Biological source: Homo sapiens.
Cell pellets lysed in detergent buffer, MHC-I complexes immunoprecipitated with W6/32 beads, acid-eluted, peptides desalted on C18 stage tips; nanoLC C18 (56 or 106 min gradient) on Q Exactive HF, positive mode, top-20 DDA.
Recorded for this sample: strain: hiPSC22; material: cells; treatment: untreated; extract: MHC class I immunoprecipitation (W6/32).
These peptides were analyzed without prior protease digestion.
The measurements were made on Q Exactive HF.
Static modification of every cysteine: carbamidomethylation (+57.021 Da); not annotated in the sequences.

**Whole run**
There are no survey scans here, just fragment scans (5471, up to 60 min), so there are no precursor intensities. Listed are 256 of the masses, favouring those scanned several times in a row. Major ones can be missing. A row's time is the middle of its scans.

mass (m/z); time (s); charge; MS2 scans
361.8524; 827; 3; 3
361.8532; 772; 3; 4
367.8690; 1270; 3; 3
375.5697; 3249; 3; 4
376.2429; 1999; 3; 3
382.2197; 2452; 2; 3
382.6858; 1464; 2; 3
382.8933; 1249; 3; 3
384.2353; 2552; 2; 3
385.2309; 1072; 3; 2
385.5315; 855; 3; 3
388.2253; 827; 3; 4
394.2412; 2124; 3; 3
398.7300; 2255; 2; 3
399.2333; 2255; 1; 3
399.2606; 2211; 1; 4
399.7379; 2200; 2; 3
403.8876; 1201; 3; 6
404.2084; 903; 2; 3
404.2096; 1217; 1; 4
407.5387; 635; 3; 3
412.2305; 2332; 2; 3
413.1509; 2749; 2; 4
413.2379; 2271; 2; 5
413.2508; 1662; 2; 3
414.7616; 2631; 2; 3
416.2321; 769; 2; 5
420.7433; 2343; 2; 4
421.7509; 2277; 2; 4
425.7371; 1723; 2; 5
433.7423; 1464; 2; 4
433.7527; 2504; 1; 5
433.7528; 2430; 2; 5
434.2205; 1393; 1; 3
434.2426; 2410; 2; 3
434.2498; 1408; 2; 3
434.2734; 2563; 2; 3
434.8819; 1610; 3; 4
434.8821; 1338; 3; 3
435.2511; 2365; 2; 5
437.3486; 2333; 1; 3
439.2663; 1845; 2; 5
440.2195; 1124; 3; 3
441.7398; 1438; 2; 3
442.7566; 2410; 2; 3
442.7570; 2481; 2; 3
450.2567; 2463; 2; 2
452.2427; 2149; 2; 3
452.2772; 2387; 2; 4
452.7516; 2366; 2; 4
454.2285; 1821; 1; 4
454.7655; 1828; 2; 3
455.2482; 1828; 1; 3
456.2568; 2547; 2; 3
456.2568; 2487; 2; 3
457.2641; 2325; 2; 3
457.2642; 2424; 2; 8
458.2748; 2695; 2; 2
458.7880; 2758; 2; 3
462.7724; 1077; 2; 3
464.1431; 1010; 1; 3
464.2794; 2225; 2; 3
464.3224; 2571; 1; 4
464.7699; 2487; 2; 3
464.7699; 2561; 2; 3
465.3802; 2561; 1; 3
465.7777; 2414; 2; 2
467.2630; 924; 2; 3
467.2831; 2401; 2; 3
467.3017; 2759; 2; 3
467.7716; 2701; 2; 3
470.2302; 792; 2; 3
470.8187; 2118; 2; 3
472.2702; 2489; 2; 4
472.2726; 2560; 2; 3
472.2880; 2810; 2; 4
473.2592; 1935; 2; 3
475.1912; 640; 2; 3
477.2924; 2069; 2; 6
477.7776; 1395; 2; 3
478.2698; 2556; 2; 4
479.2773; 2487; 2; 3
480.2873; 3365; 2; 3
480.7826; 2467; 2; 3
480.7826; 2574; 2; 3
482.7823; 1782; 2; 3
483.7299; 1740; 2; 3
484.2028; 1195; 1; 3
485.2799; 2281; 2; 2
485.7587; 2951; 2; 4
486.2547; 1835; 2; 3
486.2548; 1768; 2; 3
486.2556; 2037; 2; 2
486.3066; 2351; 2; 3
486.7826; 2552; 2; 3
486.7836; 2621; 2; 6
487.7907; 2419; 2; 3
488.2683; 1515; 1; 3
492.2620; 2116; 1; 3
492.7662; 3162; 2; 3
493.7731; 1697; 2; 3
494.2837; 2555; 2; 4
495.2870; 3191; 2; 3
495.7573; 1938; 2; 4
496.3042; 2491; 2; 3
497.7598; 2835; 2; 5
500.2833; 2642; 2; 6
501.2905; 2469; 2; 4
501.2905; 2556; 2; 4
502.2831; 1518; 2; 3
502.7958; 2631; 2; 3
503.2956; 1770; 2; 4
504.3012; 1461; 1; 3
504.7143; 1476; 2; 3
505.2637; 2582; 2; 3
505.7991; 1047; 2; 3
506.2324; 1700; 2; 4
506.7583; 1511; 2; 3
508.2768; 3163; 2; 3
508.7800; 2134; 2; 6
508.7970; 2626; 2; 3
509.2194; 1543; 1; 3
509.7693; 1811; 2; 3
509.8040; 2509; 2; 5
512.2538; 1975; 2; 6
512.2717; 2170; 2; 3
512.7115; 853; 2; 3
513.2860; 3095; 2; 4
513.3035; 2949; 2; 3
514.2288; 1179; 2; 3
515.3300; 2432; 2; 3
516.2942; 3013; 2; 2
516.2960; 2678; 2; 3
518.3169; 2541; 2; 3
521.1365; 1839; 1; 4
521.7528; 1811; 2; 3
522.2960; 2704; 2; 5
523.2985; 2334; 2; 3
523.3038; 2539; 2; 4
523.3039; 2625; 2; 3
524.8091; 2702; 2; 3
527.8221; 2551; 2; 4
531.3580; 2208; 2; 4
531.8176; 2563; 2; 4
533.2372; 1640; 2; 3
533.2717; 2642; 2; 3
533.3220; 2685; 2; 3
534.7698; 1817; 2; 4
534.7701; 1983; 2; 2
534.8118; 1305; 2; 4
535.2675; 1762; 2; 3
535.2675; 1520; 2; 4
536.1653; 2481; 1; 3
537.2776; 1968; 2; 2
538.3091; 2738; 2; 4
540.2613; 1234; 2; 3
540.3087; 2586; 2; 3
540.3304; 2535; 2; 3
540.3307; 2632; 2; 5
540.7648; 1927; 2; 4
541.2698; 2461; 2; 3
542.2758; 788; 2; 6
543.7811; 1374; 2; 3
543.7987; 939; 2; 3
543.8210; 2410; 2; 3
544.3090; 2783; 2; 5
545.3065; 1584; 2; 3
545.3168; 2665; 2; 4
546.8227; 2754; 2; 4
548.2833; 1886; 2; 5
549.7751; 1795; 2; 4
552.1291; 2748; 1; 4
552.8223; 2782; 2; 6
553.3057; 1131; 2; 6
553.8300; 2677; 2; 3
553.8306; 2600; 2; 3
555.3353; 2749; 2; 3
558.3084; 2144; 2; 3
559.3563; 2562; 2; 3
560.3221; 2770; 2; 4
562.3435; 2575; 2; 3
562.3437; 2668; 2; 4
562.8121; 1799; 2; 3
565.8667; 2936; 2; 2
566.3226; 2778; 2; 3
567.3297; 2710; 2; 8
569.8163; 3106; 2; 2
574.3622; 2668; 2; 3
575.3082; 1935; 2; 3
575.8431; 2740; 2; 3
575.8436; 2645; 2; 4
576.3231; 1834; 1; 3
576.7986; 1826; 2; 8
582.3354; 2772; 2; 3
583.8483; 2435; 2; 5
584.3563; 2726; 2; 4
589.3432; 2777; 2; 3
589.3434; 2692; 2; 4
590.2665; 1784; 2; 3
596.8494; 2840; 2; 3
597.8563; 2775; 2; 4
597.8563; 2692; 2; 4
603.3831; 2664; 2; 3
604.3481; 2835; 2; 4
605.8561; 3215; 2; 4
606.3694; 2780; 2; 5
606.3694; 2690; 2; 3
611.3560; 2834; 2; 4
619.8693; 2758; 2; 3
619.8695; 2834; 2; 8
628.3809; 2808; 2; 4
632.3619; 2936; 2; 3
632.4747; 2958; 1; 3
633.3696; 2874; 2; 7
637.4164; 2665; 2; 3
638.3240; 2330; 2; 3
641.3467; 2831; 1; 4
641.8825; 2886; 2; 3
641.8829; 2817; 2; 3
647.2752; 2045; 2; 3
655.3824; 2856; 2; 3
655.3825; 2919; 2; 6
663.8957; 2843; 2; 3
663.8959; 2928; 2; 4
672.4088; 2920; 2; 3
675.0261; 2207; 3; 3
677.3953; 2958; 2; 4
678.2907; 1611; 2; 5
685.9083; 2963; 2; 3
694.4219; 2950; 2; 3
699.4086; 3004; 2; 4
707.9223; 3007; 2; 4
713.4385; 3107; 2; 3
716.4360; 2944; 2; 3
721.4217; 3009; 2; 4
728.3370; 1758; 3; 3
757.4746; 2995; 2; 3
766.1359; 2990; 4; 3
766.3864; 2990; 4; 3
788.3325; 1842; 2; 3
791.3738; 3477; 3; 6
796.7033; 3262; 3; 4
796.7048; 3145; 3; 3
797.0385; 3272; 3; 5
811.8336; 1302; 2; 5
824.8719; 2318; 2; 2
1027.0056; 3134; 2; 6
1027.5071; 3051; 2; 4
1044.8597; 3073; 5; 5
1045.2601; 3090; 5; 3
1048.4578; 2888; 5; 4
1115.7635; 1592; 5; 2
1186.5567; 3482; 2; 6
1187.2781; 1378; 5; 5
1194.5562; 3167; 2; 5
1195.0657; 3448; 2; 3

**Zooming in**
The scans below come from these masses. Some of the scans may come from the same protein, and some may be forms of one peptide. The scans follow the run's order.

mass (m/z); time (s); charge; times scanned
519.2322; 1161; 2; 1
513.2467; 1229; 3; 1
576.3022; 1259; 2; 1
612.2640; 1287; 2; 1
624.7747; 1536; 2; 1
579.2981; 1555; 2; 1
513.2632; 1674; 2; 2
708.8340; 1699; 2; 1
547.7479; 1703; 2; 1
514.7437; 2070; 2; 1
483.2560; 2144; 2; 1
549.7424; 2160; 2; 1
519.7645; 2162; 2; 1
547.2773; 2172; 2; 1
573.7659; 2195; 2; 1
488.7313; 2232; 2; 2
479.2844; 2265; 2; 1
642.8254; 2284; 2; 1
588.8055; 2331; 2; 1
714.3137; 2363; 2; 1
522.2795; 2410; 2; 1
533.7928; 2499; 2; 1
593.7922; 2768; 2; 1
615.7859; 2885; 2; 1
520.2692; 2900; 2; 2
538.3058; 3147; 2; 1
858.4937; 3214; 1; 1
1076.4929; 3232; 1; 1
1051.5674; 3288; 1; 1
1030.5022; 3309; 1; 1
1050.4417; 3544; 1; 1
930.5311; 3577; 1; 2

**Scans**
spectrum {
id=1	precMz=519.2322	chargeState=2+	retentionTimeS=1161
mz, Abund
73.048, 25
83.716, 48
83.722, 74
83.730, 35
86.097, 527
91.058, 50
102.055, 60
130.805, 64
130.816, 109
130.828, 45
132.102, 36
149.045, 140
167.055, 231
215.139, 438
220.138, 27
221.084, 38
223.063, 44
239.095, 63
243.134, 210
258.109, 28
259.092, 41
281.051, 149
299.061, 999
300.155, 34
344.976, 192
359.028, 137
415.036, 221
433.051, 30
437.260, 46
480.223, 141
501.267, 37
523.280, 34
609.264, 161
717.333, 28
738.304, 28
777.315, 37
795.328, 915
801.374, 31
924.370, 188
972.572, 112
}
Peak annotations:
  795.328 y7
  86.097 Imm-L/I
  215.139 a2
  243.134 b2
  924.370 y8
  609.264 y5
  480.223 y4
  102.055 Imm-E
  259.092 int EE
  777.315 y7-H2O
  300.155 b3
  801.374 b7
  738.304 y6
Likeliest peptide: LEGEESRMS, probability 99%
From: Keratin, type II cytoskeletal 1 (KRT1, P04264) (or a close relative), a common contaminant

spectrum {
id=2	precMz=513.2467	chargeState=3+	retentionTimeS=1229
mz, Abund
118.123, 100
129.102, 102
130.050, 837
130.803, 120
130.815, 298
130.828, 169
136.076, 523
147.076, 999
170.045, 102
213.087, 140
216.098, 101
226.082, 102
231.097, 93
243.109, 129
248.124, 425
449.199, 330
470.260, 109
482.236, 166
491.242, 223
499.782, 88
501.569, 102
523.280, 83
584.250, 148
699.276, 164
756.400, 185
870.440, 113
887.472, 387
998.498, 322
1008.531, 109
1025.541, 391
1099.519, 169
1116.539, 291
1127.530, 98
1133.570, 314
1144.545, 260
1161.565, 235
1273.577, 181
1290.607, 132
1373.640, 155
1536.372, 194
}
Peak annotations:
  147.076 y1
  130.050 y1-NH3
  136.076 Imm-Y
  248.124 y2
  998.498 b8
  1133.570 a9
  1144.545 b9-NH3
  1161.565 b9
  491.242 b8-NH3²⁺
  756.400 b6
  1273.577 b10-NH3
  1373.640 b11-H2O
  1290.607 b10
  243.109 int NQ
  870.440 b7
  231.097 y2-NH3
Likeliest peptide: NRKDIENQYETQ, probability 99%
From: Keratin, type I cytoskeletal 9 (KRT9, P35527) (or a close relative), a common contaminant

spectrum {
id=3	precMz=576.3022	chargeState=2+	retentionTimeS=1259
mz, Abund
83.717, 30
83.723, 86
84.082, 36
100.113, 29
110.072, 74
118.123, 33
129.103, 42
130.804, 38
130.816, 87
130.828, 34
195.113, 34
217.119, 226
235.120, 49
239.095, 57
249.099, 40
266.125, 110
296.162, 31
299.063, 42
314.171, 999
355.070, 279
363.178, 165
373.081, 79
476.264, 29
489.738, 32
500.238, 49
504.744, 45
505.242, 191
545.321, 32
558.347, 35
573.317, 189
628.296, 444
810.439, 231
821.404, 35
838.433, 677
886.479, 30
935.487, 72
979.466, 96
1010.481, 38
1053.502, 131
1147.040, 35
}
Peak annotations:
  314.171 y3
  838.433 b7
  628.296 b5
  810.439 a7
  217.119 y2
  573.317 int PHQPL
  363.178 b3
  266.125 b2
  110.072 Imm-H
  935.487 b8
  235.120 int PH
  500.238 b4
  249.099 b2-NH3
  821.404 b7-NH3
  195.113 int PP
  296.162 y3-H2O
  886.479 y8
  476.264 int HQPL
Likeliest peptide: HQPHQPLPPT, probability 99%
From: Beta-casein (CSN2, P02666, Bos taurus), a common contaminant

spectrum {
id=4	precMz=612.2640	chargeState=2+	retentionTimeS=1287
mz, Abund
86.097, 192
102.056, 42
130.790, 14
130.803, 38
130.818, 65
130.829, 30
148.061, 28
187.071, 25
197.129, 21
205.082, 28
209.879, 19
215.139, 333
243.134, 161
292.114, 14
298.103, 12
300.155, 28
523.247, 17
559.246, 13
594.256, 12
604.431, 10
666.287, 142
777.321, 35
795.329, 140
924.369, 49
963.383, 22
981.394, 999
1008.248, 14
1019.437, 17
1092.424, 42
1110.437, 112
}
Against scan 1, the neutral mass is about 186.06 Da heavier. Shared peaks include that scan's b2 and b3. Shifted by that mass: that scan's y4 to 666.287 (y6 here), y5 to 795.329 (y7 here), y6 to 924.369 (y8 here), y7 to 981.394 (y9 here), y8 to 1110.437 (y10 here).
Peak annotations:
  981.394 y9
  215.139 a2
  86.097 Imm-L/I
  243.134 b2
  666.287 y6
  795.329 y7
  1110.437 y10
  924.369 y8
  102.056 Imm-E
  1092.424 y10-H2O
  777.321 y7-H2O
  148.061 y1
  300.155 b3
  205.082 y2
  187.071 y2-H2O
  963.383 y9-H2O
  1019.437 b9
  292.114 y3
Likeliest peptide: LEGEESRMSGE, probability 99%
From: Keratin, type II cytoskeletal 1 (KRT1, P04264) (or a close relative), a common contaminant

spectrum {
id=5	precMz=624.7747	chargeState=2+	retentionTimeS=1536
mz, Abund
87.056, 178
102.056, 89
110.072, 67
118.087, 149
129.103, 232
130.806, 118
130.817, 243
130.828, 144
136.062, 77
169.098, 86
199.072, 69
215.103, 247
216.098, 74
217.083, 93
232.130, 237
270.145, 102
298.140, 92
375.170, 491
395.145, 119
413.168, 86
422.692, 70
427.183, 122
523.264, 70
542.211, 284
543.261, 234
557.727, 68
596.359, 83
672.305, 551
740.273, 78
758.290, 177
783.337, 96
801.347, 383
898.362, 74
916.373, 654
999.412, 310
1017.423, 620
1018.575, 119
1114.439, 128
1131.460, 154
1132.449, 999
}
Peak annotations:
  916.373 b8
  1017.423 b9
  672.305 b6
  375.170 b3
  801.347 b7
  999.412 b9-H2O
  542.211 int PAEED
  215.103 y2-NH3
  232.130 y2
  543.261 b5
  87.056 Imm-N
  1131.460 b10
  118.087 y1
  1114.439 b10-NH3
  427.183 int PAEE
  783.337 b7-H2O
  217.083 int DT
  298.140 int PAE
  102.056 Imm-E
  169.098 int PA
  413.168 int DPAE
  216.098 int TN
  898.362 b8-H2O
  199.072 int DT-H2O
  557.727 b10-NH3²⁺
Likeliest peptide: KMDPAEEDTNV, probability 99%
From: Syndecan-2 (SDC2, P34741)

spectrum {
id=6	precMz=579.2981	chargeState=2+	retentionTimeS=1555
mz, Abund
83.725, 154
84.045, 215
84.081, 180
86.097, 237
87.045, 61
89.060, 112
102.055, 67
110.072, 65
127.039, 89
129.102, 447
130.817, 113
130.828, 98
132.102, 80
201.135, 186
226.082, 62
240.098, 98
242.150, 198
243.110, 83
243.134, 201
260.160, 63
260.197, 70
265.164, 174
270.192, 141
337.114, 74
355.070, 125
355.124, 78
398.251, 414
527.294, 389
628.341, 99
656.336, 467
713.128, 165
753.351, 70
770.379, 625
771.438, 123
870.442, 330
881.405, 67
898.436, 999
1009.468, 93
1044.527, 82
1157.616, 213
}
Peak annotations:
  898.436 b7
  770.379 b6
  656.336 b5
  398.251 b3
  527.294 b4
  870.442 a7
  86.097 Imm-L/I
  84.045 Imm-E-H2O
  243.134 y2-NH3
  242.150 y2-H2O
  270.192 b2
  628.341 a5
  1009.468 b8-NH3
  243.110 int NQ
  132.102 y1
  753.351 b6-NH3
  881.405 b7-NH3
  102.055 Imm-E
  260.160 y2
Likeliest peptide: RLQEENQQL, probability 99%
From: Ankyrin repeat domain-containing protein 35 (ANKRD35, Q8N283)

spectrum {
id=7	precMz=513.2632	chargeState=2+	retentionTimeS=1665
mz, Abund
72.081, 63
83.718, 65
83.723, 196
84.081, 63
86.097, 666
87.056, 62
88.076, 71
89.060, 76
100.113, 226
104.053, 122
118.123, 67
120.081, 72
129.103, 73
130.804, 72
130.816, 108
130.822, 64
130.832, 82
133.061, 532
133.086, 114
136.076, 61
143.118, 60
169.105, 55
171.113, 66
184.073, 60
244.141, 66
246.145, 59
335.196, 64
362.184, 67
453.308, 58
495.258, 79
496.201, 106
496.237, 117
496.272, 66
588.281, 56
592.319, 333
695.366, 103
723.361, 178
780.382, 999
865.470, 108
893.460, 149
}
Peak annotations:
  780.382 b8
  86.097 Imm-L/I
  133.061 y1
  592.319 b6
  723.361 b7
  893.460 b9
  104.053 Imm-M
  865.470 a9
  695.366 a7
  362.184 b7²⁺
  171.113 int GL
  244.141 b2
  87.056 Imm-N
  143.118 int GL-CO
  246.145 y2
  588.281 y6
Likeliest peptide: RSPPPGMGLN, probability 99%
From: Splicing factor, proline- and glutamine-rich (SFPQ, P23246)

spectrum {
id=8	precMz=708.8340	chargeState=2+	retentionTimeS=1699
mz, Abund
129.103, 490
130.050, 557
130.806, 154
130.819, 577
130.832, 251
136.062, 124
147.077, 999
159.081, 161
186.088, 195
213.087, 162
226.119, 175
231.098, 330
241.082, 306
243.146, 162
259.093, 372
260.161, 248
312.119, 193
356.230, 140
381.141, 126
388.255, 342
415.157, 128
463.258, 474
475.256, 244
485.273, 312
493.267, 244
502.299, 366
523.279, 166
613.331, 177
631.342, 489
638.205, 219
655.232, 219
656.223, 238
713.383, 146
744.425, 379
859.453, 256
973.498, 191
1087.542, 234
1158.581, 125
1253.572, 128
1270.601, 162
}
Peak annotations:
  147.077 y1
  130.050 y1-NH3
  631.342 y5
  744.425 y6
  259.093 b2
  502.299 y4
  388.255 y3
  231.098 a2
  485.273 y4-NH3
  241.082 b2-H2O
  859.453 y7
  260.161 y2
  656.223 b6-NH3
  1087.542 y9
  655.232 b6-H2O
  186.088 int AN
  312.119 b3-H2O
  973.498 y8
  613.331 y5-H2O
  243.146 int NK
  1270.601 b11
  356.230 int NKI
  415.157 int ANND
  1253.572 b11-NH3
  1158.581 y10
Likeliest peptide: EEANNDLENKIQ, probability 99%
From: Keratin, type I cytoskeletal 9 (KRT9, P35527) (or a close relative), a common contaminant

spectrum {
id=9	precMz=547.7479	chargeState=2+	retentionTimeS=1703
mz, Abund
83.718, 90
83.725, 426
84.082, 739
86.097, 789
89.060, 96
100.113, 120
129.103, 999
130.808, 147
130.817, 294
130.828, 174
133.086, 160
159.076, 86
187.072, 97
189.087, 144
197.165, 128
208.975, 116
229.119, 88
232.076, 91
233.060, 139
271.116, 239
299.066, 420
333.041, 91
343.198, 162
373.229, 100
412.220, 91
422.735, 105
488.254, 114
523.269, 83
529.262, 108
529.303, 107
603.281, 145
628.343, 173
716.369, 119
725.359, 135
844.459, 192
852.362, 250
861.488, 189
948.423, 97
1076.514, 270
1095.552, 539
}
Peak annotations:
  86.097 Imm-L/I
  84.082 Imm-K-NH3
  488.254 b4
  373.229 b3
  232.076 y2-H2O
Likeliest peptide: KLMDLEDCA, probability 45% / something unlisted, probability 55%
From: MAX gene-associated protein (MGA, Q8IWI9), if the peptide is right

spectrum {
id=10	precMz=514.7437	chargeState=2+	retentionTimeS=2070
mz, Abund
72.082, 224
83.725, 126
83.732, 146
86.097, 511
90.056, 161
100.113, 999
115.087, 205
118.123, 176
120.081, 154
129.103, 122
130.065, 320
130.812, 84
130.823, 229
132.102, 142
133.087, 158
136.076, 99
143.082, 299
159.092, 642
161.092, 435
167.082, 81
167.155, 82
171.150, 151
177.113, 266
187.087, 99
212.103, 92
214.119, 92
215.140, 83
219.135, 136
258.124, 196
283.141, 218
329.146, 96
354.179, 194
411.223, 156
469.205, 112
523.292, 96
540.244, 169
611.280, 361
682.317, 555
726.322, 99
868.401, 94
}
Peak annotations:
  159.092 Imm-W
  682.317 b8
  161.092 y2
  611.280 b7
  143.082 b2
  283.141 int PNA
  115.087 a2
  354.179 int PNAA
  540.244 b6
  90.056 y1
  329.146 b4
  868.401 b9
  214.119 b3
Likeliest peptide: AAADPNAAWAA, probability 99%
From: Far upstream element-binding protein 2 (KHSRP, Q92945)

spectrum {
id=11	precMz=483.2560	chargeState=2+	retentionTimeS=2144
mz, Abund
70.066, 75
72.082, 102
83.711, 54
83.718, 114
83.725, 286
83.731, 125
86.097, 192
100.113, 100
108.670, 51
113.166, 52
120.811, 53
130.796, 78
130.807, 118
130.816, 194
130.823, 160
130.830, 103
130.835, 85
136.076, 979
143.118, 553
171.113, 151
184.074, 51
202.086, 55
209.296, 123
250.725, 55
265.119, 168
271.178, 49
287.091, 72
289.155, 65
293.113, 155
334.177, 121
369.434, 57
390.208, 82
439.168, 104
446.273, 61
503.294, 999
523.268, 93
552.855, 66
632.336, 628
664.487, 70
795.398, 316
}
Peak annotations:
  503.294 y5
  136.076 Imm-Y
  632.336 y6
  143.118 a2
  795.398 y7
  86.097 Imm-L/I
  265.119 int YE-CO
  293.113 int YE
  171.113 b2
  334.177 b3
  446.273 y4
  271.178 y2-NH3
Likeliest peptide: GLYEGTGRL, probability 99%
From: DNA (cytosine-5)-methyltransferase 3B (DNMT3B, Q9UBC3) (or a close relative)

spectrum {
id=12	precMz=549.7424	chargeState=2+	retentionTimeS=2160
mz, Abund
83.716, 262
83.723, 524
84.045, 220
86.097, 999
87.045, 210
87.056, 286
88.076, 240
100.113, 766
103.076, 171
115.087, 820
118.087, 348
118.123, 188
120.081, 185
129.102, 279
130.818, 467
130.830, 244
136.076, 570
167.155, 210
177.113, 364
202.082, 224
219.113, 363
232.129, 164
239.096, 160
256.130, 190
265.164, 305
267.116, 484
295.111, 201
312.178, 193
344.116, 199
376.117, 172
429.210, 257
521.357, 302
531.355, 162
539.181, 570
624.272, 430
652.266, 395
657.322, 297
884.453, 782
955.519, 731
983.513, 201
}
Peak annotations:
  86.097 Imm-L/I
  539.181 b4
  136.076 Imm-Y
  267.116 a2
  624.272 a5
  652.266 b5
  118.087 y1
  657.322 y6-H2O
  87.056 Imm-N
  429.210 y4-H2O
  84.045 Imm-E-H2O
  295.111 b2
  376.117 int MED
  232.129 y2
Likeliest peptide: YMEDIQSNV, probability 99%
From: Centrosomal protein of 135 kDa (CEP135, Q66GS9)

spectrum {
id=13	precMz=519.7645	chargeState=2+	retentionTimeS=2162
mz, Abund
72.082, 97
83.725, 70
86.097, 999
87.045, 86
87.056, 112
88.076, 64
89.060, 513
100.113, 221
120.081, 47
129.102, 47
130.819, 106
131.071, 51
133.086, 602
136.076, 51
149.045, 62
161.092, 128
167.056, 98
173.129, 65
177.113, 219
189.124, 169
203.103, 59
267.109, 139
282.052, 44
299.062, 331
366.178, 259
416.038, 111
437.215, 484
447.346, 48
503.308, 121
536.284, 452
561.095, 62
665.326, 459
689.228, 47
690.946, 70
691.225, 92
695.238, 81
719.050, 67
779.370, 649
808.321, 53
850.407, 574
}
Peak annotations:
  86.097 Imm-L/I
  779.370 b7
  850.407 b8
  437.215 b4
  665.326 b6
  536.284 b5
  366.178 b3
  189.124 y2
  267.109 b2
  87.056 Imm-N
  72.082 Imm-V
Likeliest peptide: (ac)-SHVAVENALG, probability 99%
From: ATP-dependent RNA helicase DDX3X (DDX3X, O00571)

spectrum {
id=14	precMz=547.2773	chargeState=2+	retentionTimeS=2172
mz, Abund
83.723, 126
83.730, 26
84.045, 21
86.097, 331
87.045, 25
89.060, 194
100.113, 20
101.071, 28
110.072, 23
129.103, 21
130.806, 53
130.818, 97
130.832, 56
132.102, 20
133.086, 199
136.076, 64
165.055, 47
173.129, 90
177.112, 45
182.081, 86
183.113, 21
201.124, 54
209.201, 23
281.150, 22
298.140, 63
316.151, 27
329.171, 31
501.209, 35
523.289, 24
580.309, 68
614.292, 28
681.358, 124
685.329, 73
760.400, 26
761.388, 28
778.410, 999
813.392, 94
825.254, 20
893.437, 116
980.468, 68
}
Peak annotations:
  778.410 y6
  86.097 Imm-L/I
  681.358 y5
  893.437 y7
  173.129 a2
  580.309 y4
  980.468 y8
  136.076 Imm-Y
  298.140 b3-H2O
  201.124 b2
  761.388 y6-NH3
  316.151 b3
  760.400 y6-H2O
  84.045 Imm-E-H2O
  183.113 b2-H2O
  132.102 y1
Likeliest peptide: LSDPTYREL, probability 99%
From: Stress-induced-phosphoprotein 1 (STIP1, P31948)

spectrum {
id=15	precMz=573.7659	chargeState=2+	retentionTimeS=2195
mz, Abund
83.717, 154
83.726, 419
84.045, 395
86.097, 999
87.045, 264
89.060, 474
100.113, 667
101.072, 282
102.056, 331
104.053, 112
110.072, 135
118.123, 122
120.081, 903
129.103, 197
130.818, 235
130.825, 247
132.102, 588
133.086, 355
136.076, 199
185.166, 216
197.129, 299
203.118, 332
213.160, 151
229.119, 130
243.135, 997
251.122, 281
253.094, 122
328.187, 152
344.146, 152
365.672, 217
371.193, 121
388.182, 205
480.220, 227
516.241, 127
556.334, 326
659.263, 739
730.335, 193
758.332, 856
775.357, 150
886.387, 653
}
Peak annotations:
  86.097 Imm-L/I
  243.135 y2-H2O
  120.081 Imm-F
  758.332 b6
  659.263 b5
  886.387 b7
  132.102 y1
  84.045 Imm-E-H2O
  102.056 Imm-E
  101.072 Imm-Q
  251.122 a2
  480.220 int QHDV
  730.335 a6
  110.072 Imm-H
  253.094 int HD
  371.193 y3-H2O
  104.053 Imm-M
Likeliest peptide: FMQHDVQEL, probability 98%
From: Ubiquitin carboxyl-terminal hydrolase 7 (USP7, Q93009)

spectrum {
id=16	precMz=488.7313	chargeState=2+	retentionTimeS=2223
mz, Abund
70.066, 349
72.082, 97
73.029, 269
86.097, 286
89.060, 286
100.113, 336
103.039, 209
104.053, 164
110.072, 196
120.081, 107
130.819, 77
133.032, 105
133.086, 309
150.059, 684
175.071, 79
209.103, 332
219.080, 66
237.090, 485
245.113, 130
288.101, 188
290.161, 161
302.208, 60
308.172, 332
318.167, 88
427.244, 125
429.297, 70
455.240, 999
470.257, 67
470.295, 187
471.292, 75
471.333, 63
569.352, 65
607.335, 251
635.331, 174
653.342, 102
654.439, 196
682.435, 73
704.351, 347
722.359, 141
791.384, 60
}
Peak annotations:
  455.240 b4
  150.059 y1
  237.090 y2
  70.066 Imm-P
  209.103 b2
  308.172 b3
  110.072 Imm-H
  635.331 b6-H2O
  104.053 Imm-M
  290.161 b3-H2O
  722.359 b7-H2O
  427.244 a4
  120.081 Imm-F
  653.342 b6
  72.082 Imm-V
  318.167 b6-H2O²⁺
  175.071 int SS
  219.080 y2-H2O
Likeliest peptide: HAVFPTSSM, probability 99%
From: Beta-adducin (ADD2, P35612)

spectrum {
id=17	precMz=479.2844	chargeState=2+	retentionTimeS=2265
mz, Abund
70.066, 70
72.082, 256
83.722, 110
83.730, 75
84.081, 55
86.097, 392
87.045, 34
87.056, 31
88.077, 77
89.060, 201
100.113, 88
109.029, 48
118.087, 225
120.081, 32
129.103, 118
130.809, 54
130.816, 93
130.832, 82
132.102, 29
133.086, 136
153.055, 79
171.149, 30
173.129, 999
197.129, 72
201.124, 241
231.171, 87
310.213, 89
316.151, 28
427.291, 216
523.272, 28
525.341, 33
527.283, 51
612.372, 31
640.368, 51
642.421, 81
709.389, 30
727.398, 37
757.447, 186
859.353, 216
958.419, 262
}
Peak annotations:
  173.129 a2
  86.097 Imm-L/I
  72.082 Imm-V
  201.124 b2
  118.087 y1
  427.291 y4
  757.447 y7
  310.213 int PVL
  231.171 y2
  642.421 y6
  197.129 int PV
  70.066 Imm-P
  84.081 Imm-K-NH3
  727.398 b7
  709.389 b7-H2O
  316.151 b3
Likeliest peptide: SLDSKPVLV, probability 99%
From: Sal-like protein 4 (SALL4, Q9UJQ4)

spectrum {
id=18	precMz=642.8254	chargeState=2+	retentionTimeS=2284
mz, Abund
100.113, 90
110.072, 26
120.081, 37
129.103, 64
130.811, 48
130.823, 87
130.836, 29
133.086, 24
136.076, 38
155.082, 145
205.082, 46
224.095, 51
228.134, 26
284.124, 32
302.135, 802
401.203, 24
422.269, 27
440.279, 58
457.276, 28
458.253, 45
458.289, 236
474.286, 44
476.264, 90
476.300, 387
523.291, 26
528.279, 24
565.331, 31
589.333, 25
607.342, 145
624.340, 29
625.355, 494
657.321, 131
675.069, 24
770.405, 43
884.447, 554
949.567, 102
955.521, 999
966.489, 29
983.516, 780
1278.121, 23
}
Peak annotations:
  955.521 a8
  302.135 y3
  983.516 b8
  884.447 b7
  155.082 int PG
  657.321 b5
  205.082 y2
  770.405 b6
  284.124 y3-H2O
  966.489 b8-NH3
  228.134 int LN
  401.203 y4
  528.279 b4
Likeliest peptide: RELEELNVPGE, probability 98%
From: Beta-casein (CSN2, P02666, Bos taurus), a common contaminant

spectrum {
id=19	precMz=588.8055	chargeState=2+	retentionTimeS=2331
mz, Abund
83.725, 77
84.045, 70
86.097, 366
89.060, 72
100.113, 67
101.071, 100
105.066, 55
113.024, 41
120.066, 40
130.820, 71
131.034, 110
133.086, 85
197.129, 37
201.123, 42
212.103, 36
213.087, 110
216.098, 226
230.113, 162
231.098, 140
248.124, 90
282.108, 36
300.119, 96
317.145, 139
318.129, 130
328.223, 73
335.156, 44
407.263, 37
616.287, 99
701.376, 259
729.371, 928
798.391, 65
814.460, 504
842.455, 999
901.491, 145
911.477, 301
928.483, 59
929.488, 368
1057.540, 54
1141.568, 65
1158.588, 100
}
Peak annotations:
  842.455 b8
  729.371 b7
  814.460 a8
  929.488 b9
  86.097 Imm-L/I
  911.477 b9-H2O
  701.376 a7
  216.098 int SQ
  230.113 y2-H2O
  901.491 a9
  231.098 y2-NH3
  317.145 y3-H2O
  318.129 y3-NH3
  101.071 Imm-Q
  616.287 b6
  248.124 y2
  84.045 Imm-Q-NH3
  1057.540 b10
  335.156 y3
  201.123 int LS
  120.066 y1
Likeliest peptide: SPRMSGLLSQT, probability 98%
From: Delta-like protein 3 (DLL3, Q9NYJ7)

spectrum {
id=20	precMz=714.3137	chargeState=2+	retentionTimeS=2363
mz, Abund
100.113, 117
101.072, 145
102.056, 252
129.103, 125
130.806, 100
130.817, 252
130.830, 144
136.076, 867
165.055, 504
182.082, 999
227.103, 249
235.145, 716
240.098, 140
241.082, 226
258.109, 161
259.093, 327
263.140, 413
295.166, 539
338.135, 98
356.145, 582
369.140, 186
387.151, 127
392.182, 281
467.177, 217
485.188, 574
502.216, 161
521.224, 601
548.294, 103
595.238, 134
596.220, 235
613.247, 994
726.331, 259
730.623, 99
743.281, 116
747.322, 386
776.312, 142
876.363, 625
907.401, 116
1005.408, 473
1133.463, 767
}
Peak annotations:
  182.082 y1
  613.247 int PEEEQ
  136.076 Imm-Y
  1133.463 b9
  235.145 a2
  876.363 b7
  521.224 b4
  356.145 int EEP
  485.188 int EEPE
  295.166 y2
  1005.408 b8
  263.140 b2
  747.322 b6
  259.093 int EE
  392.182 b3
  726.331 int PEEEQL
  102.056 Imm-E
  227.103 int EP
  241.082 int EE-H2O
  369.140 int EEQ-H2O
  258.109 int EQ
  101.072 Imm-Q
  240.098 int EQ-H2O
  387.151 int EEQ
  907.401 y7
  338.135 int EEP-H2O
Likeliest peptide: YVEEPEEEQLY, probability 99%
From: RNA-binding protein 33 (RBM33, Q96EV2)

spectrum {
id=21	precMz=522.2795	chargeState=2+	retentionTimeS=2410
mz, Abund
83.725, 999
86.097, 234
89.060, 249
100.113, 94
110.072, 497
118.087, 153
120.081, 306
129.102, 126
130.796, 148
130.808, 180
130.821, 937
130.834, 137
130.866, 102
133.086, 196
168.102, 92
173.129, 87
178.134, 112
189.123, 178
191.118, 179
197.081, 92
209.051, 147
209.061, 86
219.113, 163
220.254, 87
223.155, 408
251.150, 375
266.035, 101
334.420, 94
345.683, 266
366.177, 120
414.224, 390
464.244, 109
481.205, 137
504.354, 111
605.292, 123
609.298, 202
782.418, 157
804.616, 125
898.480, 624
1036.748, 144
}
Peak annotations:
  110.072 Imm-H
  223.155 a2
  251.150 b2
  120.081 Imm-F
  345.683 b6-H2O²⁺
  86.097 Imm-L/I
  609.298 b5
  189.123 y2
  118.087 y1
  481.205 b4
  366.177 b3
Likeliest peptide: HIDDKVFAV, probability 99%
From: Putative methyltransferase NSUN7 (NSUN7, Q8NE18)

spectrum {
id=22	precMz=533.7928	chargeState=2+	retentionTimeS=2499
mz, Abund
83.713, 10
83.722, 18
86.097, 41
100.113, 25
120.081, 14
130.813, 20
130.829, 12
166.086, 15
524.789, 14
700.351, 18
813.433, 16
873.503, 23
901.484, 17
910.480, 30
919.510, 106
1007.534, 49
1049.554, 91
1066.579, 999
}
Peak annotations:
  1066.579 p
  86.097 Imm-L/I
  910.480 y8
  873.503 a8
  700.351 b6-NH3
  901.484 b8
  813.433 y7
  166.086 y1
  120.081 Imm-F
  524.789 p-H2O²⁺
Likeliest peptide: RPSRGYLAF, probability 90%
From: Protein Cripto (CRIPTO, P13385)

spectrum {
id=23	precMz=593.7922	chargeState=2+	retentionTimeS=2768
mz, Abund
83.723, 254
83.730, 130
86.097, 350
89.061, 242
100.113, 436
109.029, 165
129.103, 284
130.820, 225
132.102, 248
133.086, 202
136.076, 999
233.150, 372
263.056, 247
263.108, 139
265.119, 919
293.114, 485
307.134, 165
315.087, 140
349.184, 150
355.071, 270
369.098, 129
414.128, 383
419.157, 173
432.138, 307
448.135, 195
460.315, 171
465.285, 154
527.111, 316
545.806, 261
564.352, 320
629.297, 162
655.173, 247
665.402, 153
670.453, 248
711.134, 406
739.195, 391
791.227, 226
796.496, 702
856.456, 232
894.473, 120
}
Peak annotations: no assignments
Likeliest peptide: no reliable match

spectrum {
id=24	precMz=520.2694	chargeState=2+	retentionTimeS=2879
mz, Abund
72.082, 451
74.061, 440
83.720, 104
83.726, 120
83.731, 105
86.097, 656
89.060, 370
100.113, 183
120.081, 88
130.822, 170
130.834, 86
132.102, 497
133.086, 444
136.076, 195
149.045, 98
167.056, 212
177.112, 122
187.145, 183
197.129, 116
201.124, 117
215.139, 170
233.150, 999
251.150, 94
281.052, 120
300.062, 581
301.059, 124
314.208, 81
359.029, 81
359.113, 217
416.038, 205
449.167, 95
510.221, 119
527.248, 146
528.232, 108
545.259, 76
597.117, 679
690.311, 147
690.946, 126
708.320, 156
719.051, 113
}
Peak annotations:
  233.150 y2
  86.097 Imm-L/I
  132.102 y1
  72.082 Imm-V
  74.061 Imm-T
  136.076 Imm-Y
  215.139 y2-H2O
  708.320 b6
  690.311 b6-H2O
  527.248 b5-H2O
  201.124 int LS
  528.232 b5-NH3
  314.208 y3-H2O
  545.259 b5
Likeliest peptide: QLSDTYVTL, probability 99%
From: Beta-adducin (ADD2, P35612)

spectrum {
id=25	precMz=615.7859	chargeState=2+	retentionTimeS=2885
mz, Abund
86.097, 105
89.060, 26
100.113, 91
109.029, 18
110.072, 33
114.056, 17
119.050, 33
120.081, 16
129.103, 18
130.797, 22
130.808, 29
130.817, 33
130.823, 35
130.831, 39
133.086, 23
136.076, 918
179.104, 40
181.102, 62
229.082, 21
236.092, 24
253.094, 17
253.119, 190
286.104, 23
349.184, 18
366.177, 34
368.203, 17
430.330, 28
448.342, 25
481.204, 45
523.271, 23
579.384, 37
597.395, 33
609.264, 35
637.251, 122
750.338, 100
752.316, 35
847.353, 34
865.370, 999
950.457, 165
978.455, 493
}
Peak annotations:
  865.370 b8
  136.076 Imm-Y
  978.455 b9
  253.119 y2
  950.457 a9
  86.097 Imm-L/I
  750.338 b7
  481.204 int DHID
  847.353 b8-H2O
  366.177 int DHI
  110.072 Imm-H
  286.104 b3
  229.082 b2
  253.094 int DH
  114.056 b1
Likeliest peptide: (ac)-ADGVDHIDIYA, probability 99%
From: Cleavage and polyadenylation specificity factor subunit 6 (CPSF6, Q16630)

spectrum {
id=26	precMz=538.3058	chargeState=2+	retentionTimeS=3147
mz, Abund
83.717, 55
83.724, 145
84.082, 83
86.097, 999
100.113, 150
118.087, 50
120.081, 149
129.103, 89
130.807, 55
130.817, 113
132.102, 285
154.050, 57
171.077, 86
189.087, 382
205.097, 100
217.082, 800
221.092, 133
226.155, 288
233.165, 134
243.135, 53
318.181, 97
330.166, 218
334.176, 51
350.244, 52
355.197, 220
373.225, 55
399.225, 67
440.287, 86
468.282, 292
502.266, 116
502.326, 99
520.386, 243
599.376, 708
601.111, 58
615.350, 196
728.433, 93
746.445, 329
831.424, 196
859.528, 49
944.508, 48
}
Peak annotations:
  86.097 Imm-L/I
  217.082 b2
  599.376 y5
  189.087 a2
  746.445 y6
  468.282 int PKEI
  226.155 int PK
  132.102 y1
  355.197 int PKE
  330.166 b3
  831.424 b7
  120.081 Imm-F
  502.266 int FPKE
  502.326 y4
  728.433 y6-H2O
  84.082 Imm-K-NH3
  373.225 int FPK
  243.135 int EI
  859.528 y7
  944.508 b8
Likeliest peptide: SEIFPKEIL, probability 99%
From: Sal-like protein 4 (SALL4, Q9UJQ4)

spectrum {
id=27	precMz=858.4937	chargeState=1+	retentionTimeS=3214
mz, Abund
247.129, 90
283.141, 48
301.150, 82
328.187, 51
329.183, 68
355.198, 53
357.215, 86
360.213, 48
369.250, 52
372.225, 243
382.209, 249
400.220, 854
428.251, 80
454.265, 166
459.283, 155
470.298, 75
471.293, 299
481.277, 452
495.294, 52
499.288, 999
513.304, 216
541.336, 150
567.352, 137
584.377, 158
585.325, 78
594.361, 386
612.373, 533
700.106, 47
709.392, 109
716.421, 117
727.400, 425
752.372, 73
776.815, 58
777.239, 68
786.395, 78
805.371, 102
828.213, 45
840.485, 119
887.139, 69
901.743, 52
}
Peak annotations:
  499.288 b5
  400.220 b4
  612.373 b6
  481.277 b5-H2O
  727.400 b7
  594.361 b6-H2O
  471.293 a5
  382.209 b4-H2O
  372.225 a4
  584.377 a6
  459.283 y4
  840.485 p-H2O
  709.392 b7-H2O
  247.129 y2
  428.251 int EKAV
  329.183 b3
  328.187 int VID
  360.213 y3
Likeliest peptide: AEKAVIDL, probability 55% / AATGVVLDL, probability 30%
The fragments do not clearly separate these candidates.

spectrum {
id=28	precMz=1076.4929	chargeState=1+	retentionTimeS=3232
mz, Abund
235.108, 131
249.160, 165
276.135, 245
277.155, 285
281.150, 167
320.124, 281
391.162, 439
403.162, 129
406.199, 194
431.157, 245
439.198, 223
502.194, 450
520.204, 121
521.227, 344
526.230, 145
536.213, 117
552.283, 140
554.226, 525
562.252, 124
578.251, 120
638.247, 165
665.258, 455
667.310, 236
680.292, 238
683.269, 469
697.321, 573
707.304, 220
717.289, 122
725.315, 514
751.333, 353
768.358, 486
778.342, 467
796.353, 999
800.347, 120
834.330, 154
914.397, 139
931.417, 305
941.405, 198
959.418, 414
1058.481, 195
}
Peak annotations:
  796.353 b7
  697.321 a6
  725.315 b6
  768.358 a7
  778.342 b7-H2O
  391.162 int DGFA
  959.418 b8
  521.227 b4
  931.417 a8
  277.155 b2
  320.124 int DGF
  276.135 int GFA
  439.198 int GFAY
  707.304 b6-H2O
  941.405 b8-H2O
  1058.481 p-H2O
  406.199 b3
  281.150 y2
  249.160 a2
  800.347 y7
  578.251 b5
Likeliest peptide: YLEDGFAYV, probability 99%
From: DNA primase large subunit (PRIM2, P49643)

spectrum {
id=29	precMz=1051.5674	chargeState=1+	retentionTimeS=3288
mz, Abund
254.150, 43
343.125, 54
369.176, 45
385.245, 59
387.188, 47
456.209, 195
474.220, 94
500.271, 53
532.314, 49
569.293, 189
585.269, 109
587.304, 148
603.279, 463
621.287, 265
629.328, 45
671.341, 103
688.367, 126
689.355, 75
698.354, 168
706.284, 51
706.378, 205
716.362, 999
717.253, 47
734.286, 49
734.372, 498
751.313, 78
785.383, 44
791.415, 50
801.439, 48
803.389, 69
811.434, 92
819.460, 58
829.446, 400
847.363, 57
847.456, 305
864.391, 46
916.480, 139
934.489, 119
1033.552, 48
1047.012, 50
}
Peak annotations:
  716.362 b7-H2O
  734.372 b7
  603.279 b6-H2O
  829.446 b8-H2O
  847.456 b8
  621.287 b6
  706.378 a7
  456.209 b5-H2O
  916.480 b9-H2O
  934.489 b9
  474.220 b5
  819.460 a8
  1033.552 p-H2O
  387.188 b4
Likeliest peptide: GDITSFLLSV, probability 90%

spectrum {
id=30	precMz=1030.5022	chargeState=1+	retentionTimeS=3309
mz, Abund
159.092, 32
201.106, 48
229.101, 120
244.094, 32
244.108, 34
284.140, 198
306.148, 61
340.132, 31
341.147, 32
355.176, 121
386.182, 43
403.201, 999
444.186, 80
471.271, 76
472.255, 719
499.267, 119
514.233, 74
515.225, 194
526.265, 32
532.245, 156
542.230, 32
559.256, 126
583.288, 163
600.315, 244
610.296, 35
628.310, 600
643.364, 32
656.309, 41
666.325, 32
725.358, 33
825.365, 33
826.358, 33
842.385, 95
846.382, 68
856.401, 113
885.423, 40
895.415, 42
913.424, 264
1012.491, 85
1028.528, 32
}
Peak annotations:
  403.201 y4
  628.310 b6
  913.424 b9
  600.315 a6
  532.245 y5
  229.101 int PM
  499.267 b5
  856.401 b8
  1012.491 p-H2O
  444.186 int AGWE
  471.271 a5
  514.233 y5-H2O
  846.382 y8
  306.148 y3
  201.106 int PM-CO
  895.415 b9-H2O
  610.296 b6-H2O
  244.108 int GW
  725.358 b7
  159.092 Imm-W
Likeliest peptide: ALAGWEPMGV, probability 99%
From: Aldehyde dehydrogenase family 16 member A1 (ALDH16A1, Q8IZ83)

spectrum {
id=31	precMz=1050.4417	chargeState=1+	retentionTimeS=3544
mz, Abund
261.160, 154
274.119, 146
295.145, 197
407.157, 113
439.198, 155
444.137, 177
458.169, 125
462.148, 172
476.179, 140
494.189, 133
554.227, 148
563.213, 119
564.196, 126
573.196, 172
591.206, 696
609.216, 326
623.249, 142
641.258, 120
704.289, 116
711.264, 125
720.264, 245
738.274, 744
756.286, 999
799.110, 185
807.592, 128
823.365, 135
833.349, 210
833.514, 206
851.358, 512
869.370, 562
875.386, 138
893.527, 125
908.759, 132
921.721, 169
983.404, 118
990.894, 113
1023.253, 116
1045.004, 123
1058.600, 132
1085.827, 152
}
Peak annotations:
  756.286 b7
  738.274 b7-H2O
  591.206 b6-H2O
  869.370 b8
  851.358 b8-H2O
  609.216 b6
  295.145 int FF
  444.137 b5-H2O
  462.148 b5
  439.198 int GSFF
  261.160 int FL
  407.157 int DGSF
Likeliest peptide: DSDGSFFLY, probability 98%
From: Immunoglobulin gamma-1 heavy chain (P0DOX5) (or a close relative)

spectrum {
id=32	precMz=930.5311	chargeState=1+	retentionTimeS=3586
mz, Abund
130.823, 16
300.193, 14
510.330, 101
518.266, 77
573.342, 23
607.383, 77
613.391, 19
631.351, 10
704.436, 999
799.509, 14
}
Peak annotations:
  704.436 y7
  510.330 y5
  518.266 b5
  607.383 y6
  300.193 y3
  631.351 b6
Likeliest peptide: PEPPPLIAP, probability 99%
From: Calmodulin-binding transcription activator 2 (CAMTA2, O94983)

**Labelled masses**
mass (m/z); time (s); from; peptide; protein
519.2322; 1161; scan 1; LEGEESRMS; KRT1 (or a close relative), a contaminant
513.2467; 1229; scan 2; NRKDIENQYETQ; KRT9 (or a close relative), a contaminant
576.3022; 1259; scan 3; HQPHQPLPPT; CSN2 of Bos taurus, a contaminant
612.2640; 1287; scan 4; LEGEESRMSGE; KRT1 (or a close relative), a contaminant
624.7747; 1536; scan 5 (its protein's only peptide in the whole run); KMDPAEEDTNV; SDC2 (rests on one peptide)
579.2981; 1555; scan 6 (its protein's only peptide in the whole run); RLQEENQQL; ANKRD35 (rests on one peptide)
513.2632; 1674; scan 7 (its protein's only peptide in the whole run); RSPPPGMGLN; SFPQ (rests on one peptide)
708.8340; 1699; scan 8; EEANNDLENKIQ; KRT9 (or a close relative), a contaminant
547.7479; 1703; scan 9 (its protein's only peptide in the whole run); KLMDLEDCA (only a guess); MGA, if the peptide is right (rests on one peptide)
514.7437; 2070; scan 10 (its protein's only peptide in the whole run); AAADPNAAWAA; KHSRP (rests on one peptide)
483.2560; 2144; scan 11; GLYEGTGRL; DNMT3B (or a close relative)
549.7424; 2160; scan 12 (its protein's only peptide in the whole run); YMEDIQSNV; CEP135 (rests on one peptide)
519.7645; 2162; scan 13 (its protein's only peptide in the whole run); (ac)-SHVAVENALG; DDX3X (rests on one peptide)
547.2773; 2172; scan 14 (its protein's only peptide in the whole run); LSDPTYREL; STIP1 (rests on one peptide)
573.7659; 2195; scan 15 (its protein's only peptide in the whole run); FMQHDVQEL; USP7 (rests on one peptide)
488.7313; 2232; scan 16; HAVFPTSSM; ADD2
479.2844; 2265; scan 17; SLDSKPVLV; SALL4
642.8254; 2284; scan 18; RELEELNVPGE; CSN2 of Bos taurus, a contaminant
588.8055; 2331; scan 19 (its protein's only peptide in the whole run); SPRMSGLLSQT; DLL3 (rests on one peptide)
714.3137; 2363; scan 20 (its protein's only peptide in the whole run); YVEEPEEEQLY; RBM33 (rests on one peptide)
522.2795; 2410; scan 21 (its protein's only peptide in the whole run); HIDDKVFAV; NSUN7 (rests on one peptide)
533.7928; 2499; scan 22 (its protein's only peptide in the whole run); RPSRGYLAF; CRIPTO (rests on one peptide)
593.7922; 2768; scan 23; unassigned; -
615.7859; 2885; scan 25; (ac)-ADGVDHIDIYA; CPSF6
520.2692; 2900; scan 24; QLSDTYVTL; ADD2
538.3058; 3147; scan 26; SEIFPKEIL; SALL4
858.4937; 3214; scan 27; AEKAVIDL (uncertain); -
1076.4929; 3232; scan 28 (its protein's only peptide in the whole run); YLEDGFAYV; PRIM2 (rests on one peptide)
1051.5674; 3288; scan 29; GDITSFLLSV; -
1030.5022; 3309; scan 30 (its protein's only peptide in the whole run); ALAGWEPMGV; ALDH16A1 (rests on one peptide)
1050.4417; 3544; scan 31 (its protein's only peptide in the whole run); DSDGSFFLY; Immunoglobulin gamma-1 heavy chain (P0DOX5) (or a close relative) (rests on one peptide)
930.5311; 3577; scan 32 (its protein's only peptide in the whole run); PEPPPLIAP; CAMTA2 (rests on one peptide)

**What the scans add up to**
- Scans 1 and 4: 2 peptides of Keratin, type II cytoskeletal 1 (KRT1, P04264), a common contaminant. These scans cover residues 486-496 of its 644 residues. Each could also come from a close relative.
- Scans 2 and 8: 2 peptides of Keratin, type I cytoskeletal 9 (KRT9, P35527), a common contaminant. These scans cover residues 175-186 and 337-348 of its 623 residues.
- Scans 3 and 18: 2 peptides of Beta-casein (CSN2, P02666, Bos taurus), a common contaminant. These scans cover residues 16-26 and 160-169 of its 224 residues.
- Scans 16 and 24: 2 peptides of Beta-adducin (ADD2, P35612). These scans cover residues 99-107 and 151-159 of its 726 residues.
- Scans 17 and 26: 2 peptides of Sal-like protein 4 (SALL4, Q9UJQ4). These scans cover residues 471-479 and 950-958 of its 1053 residues.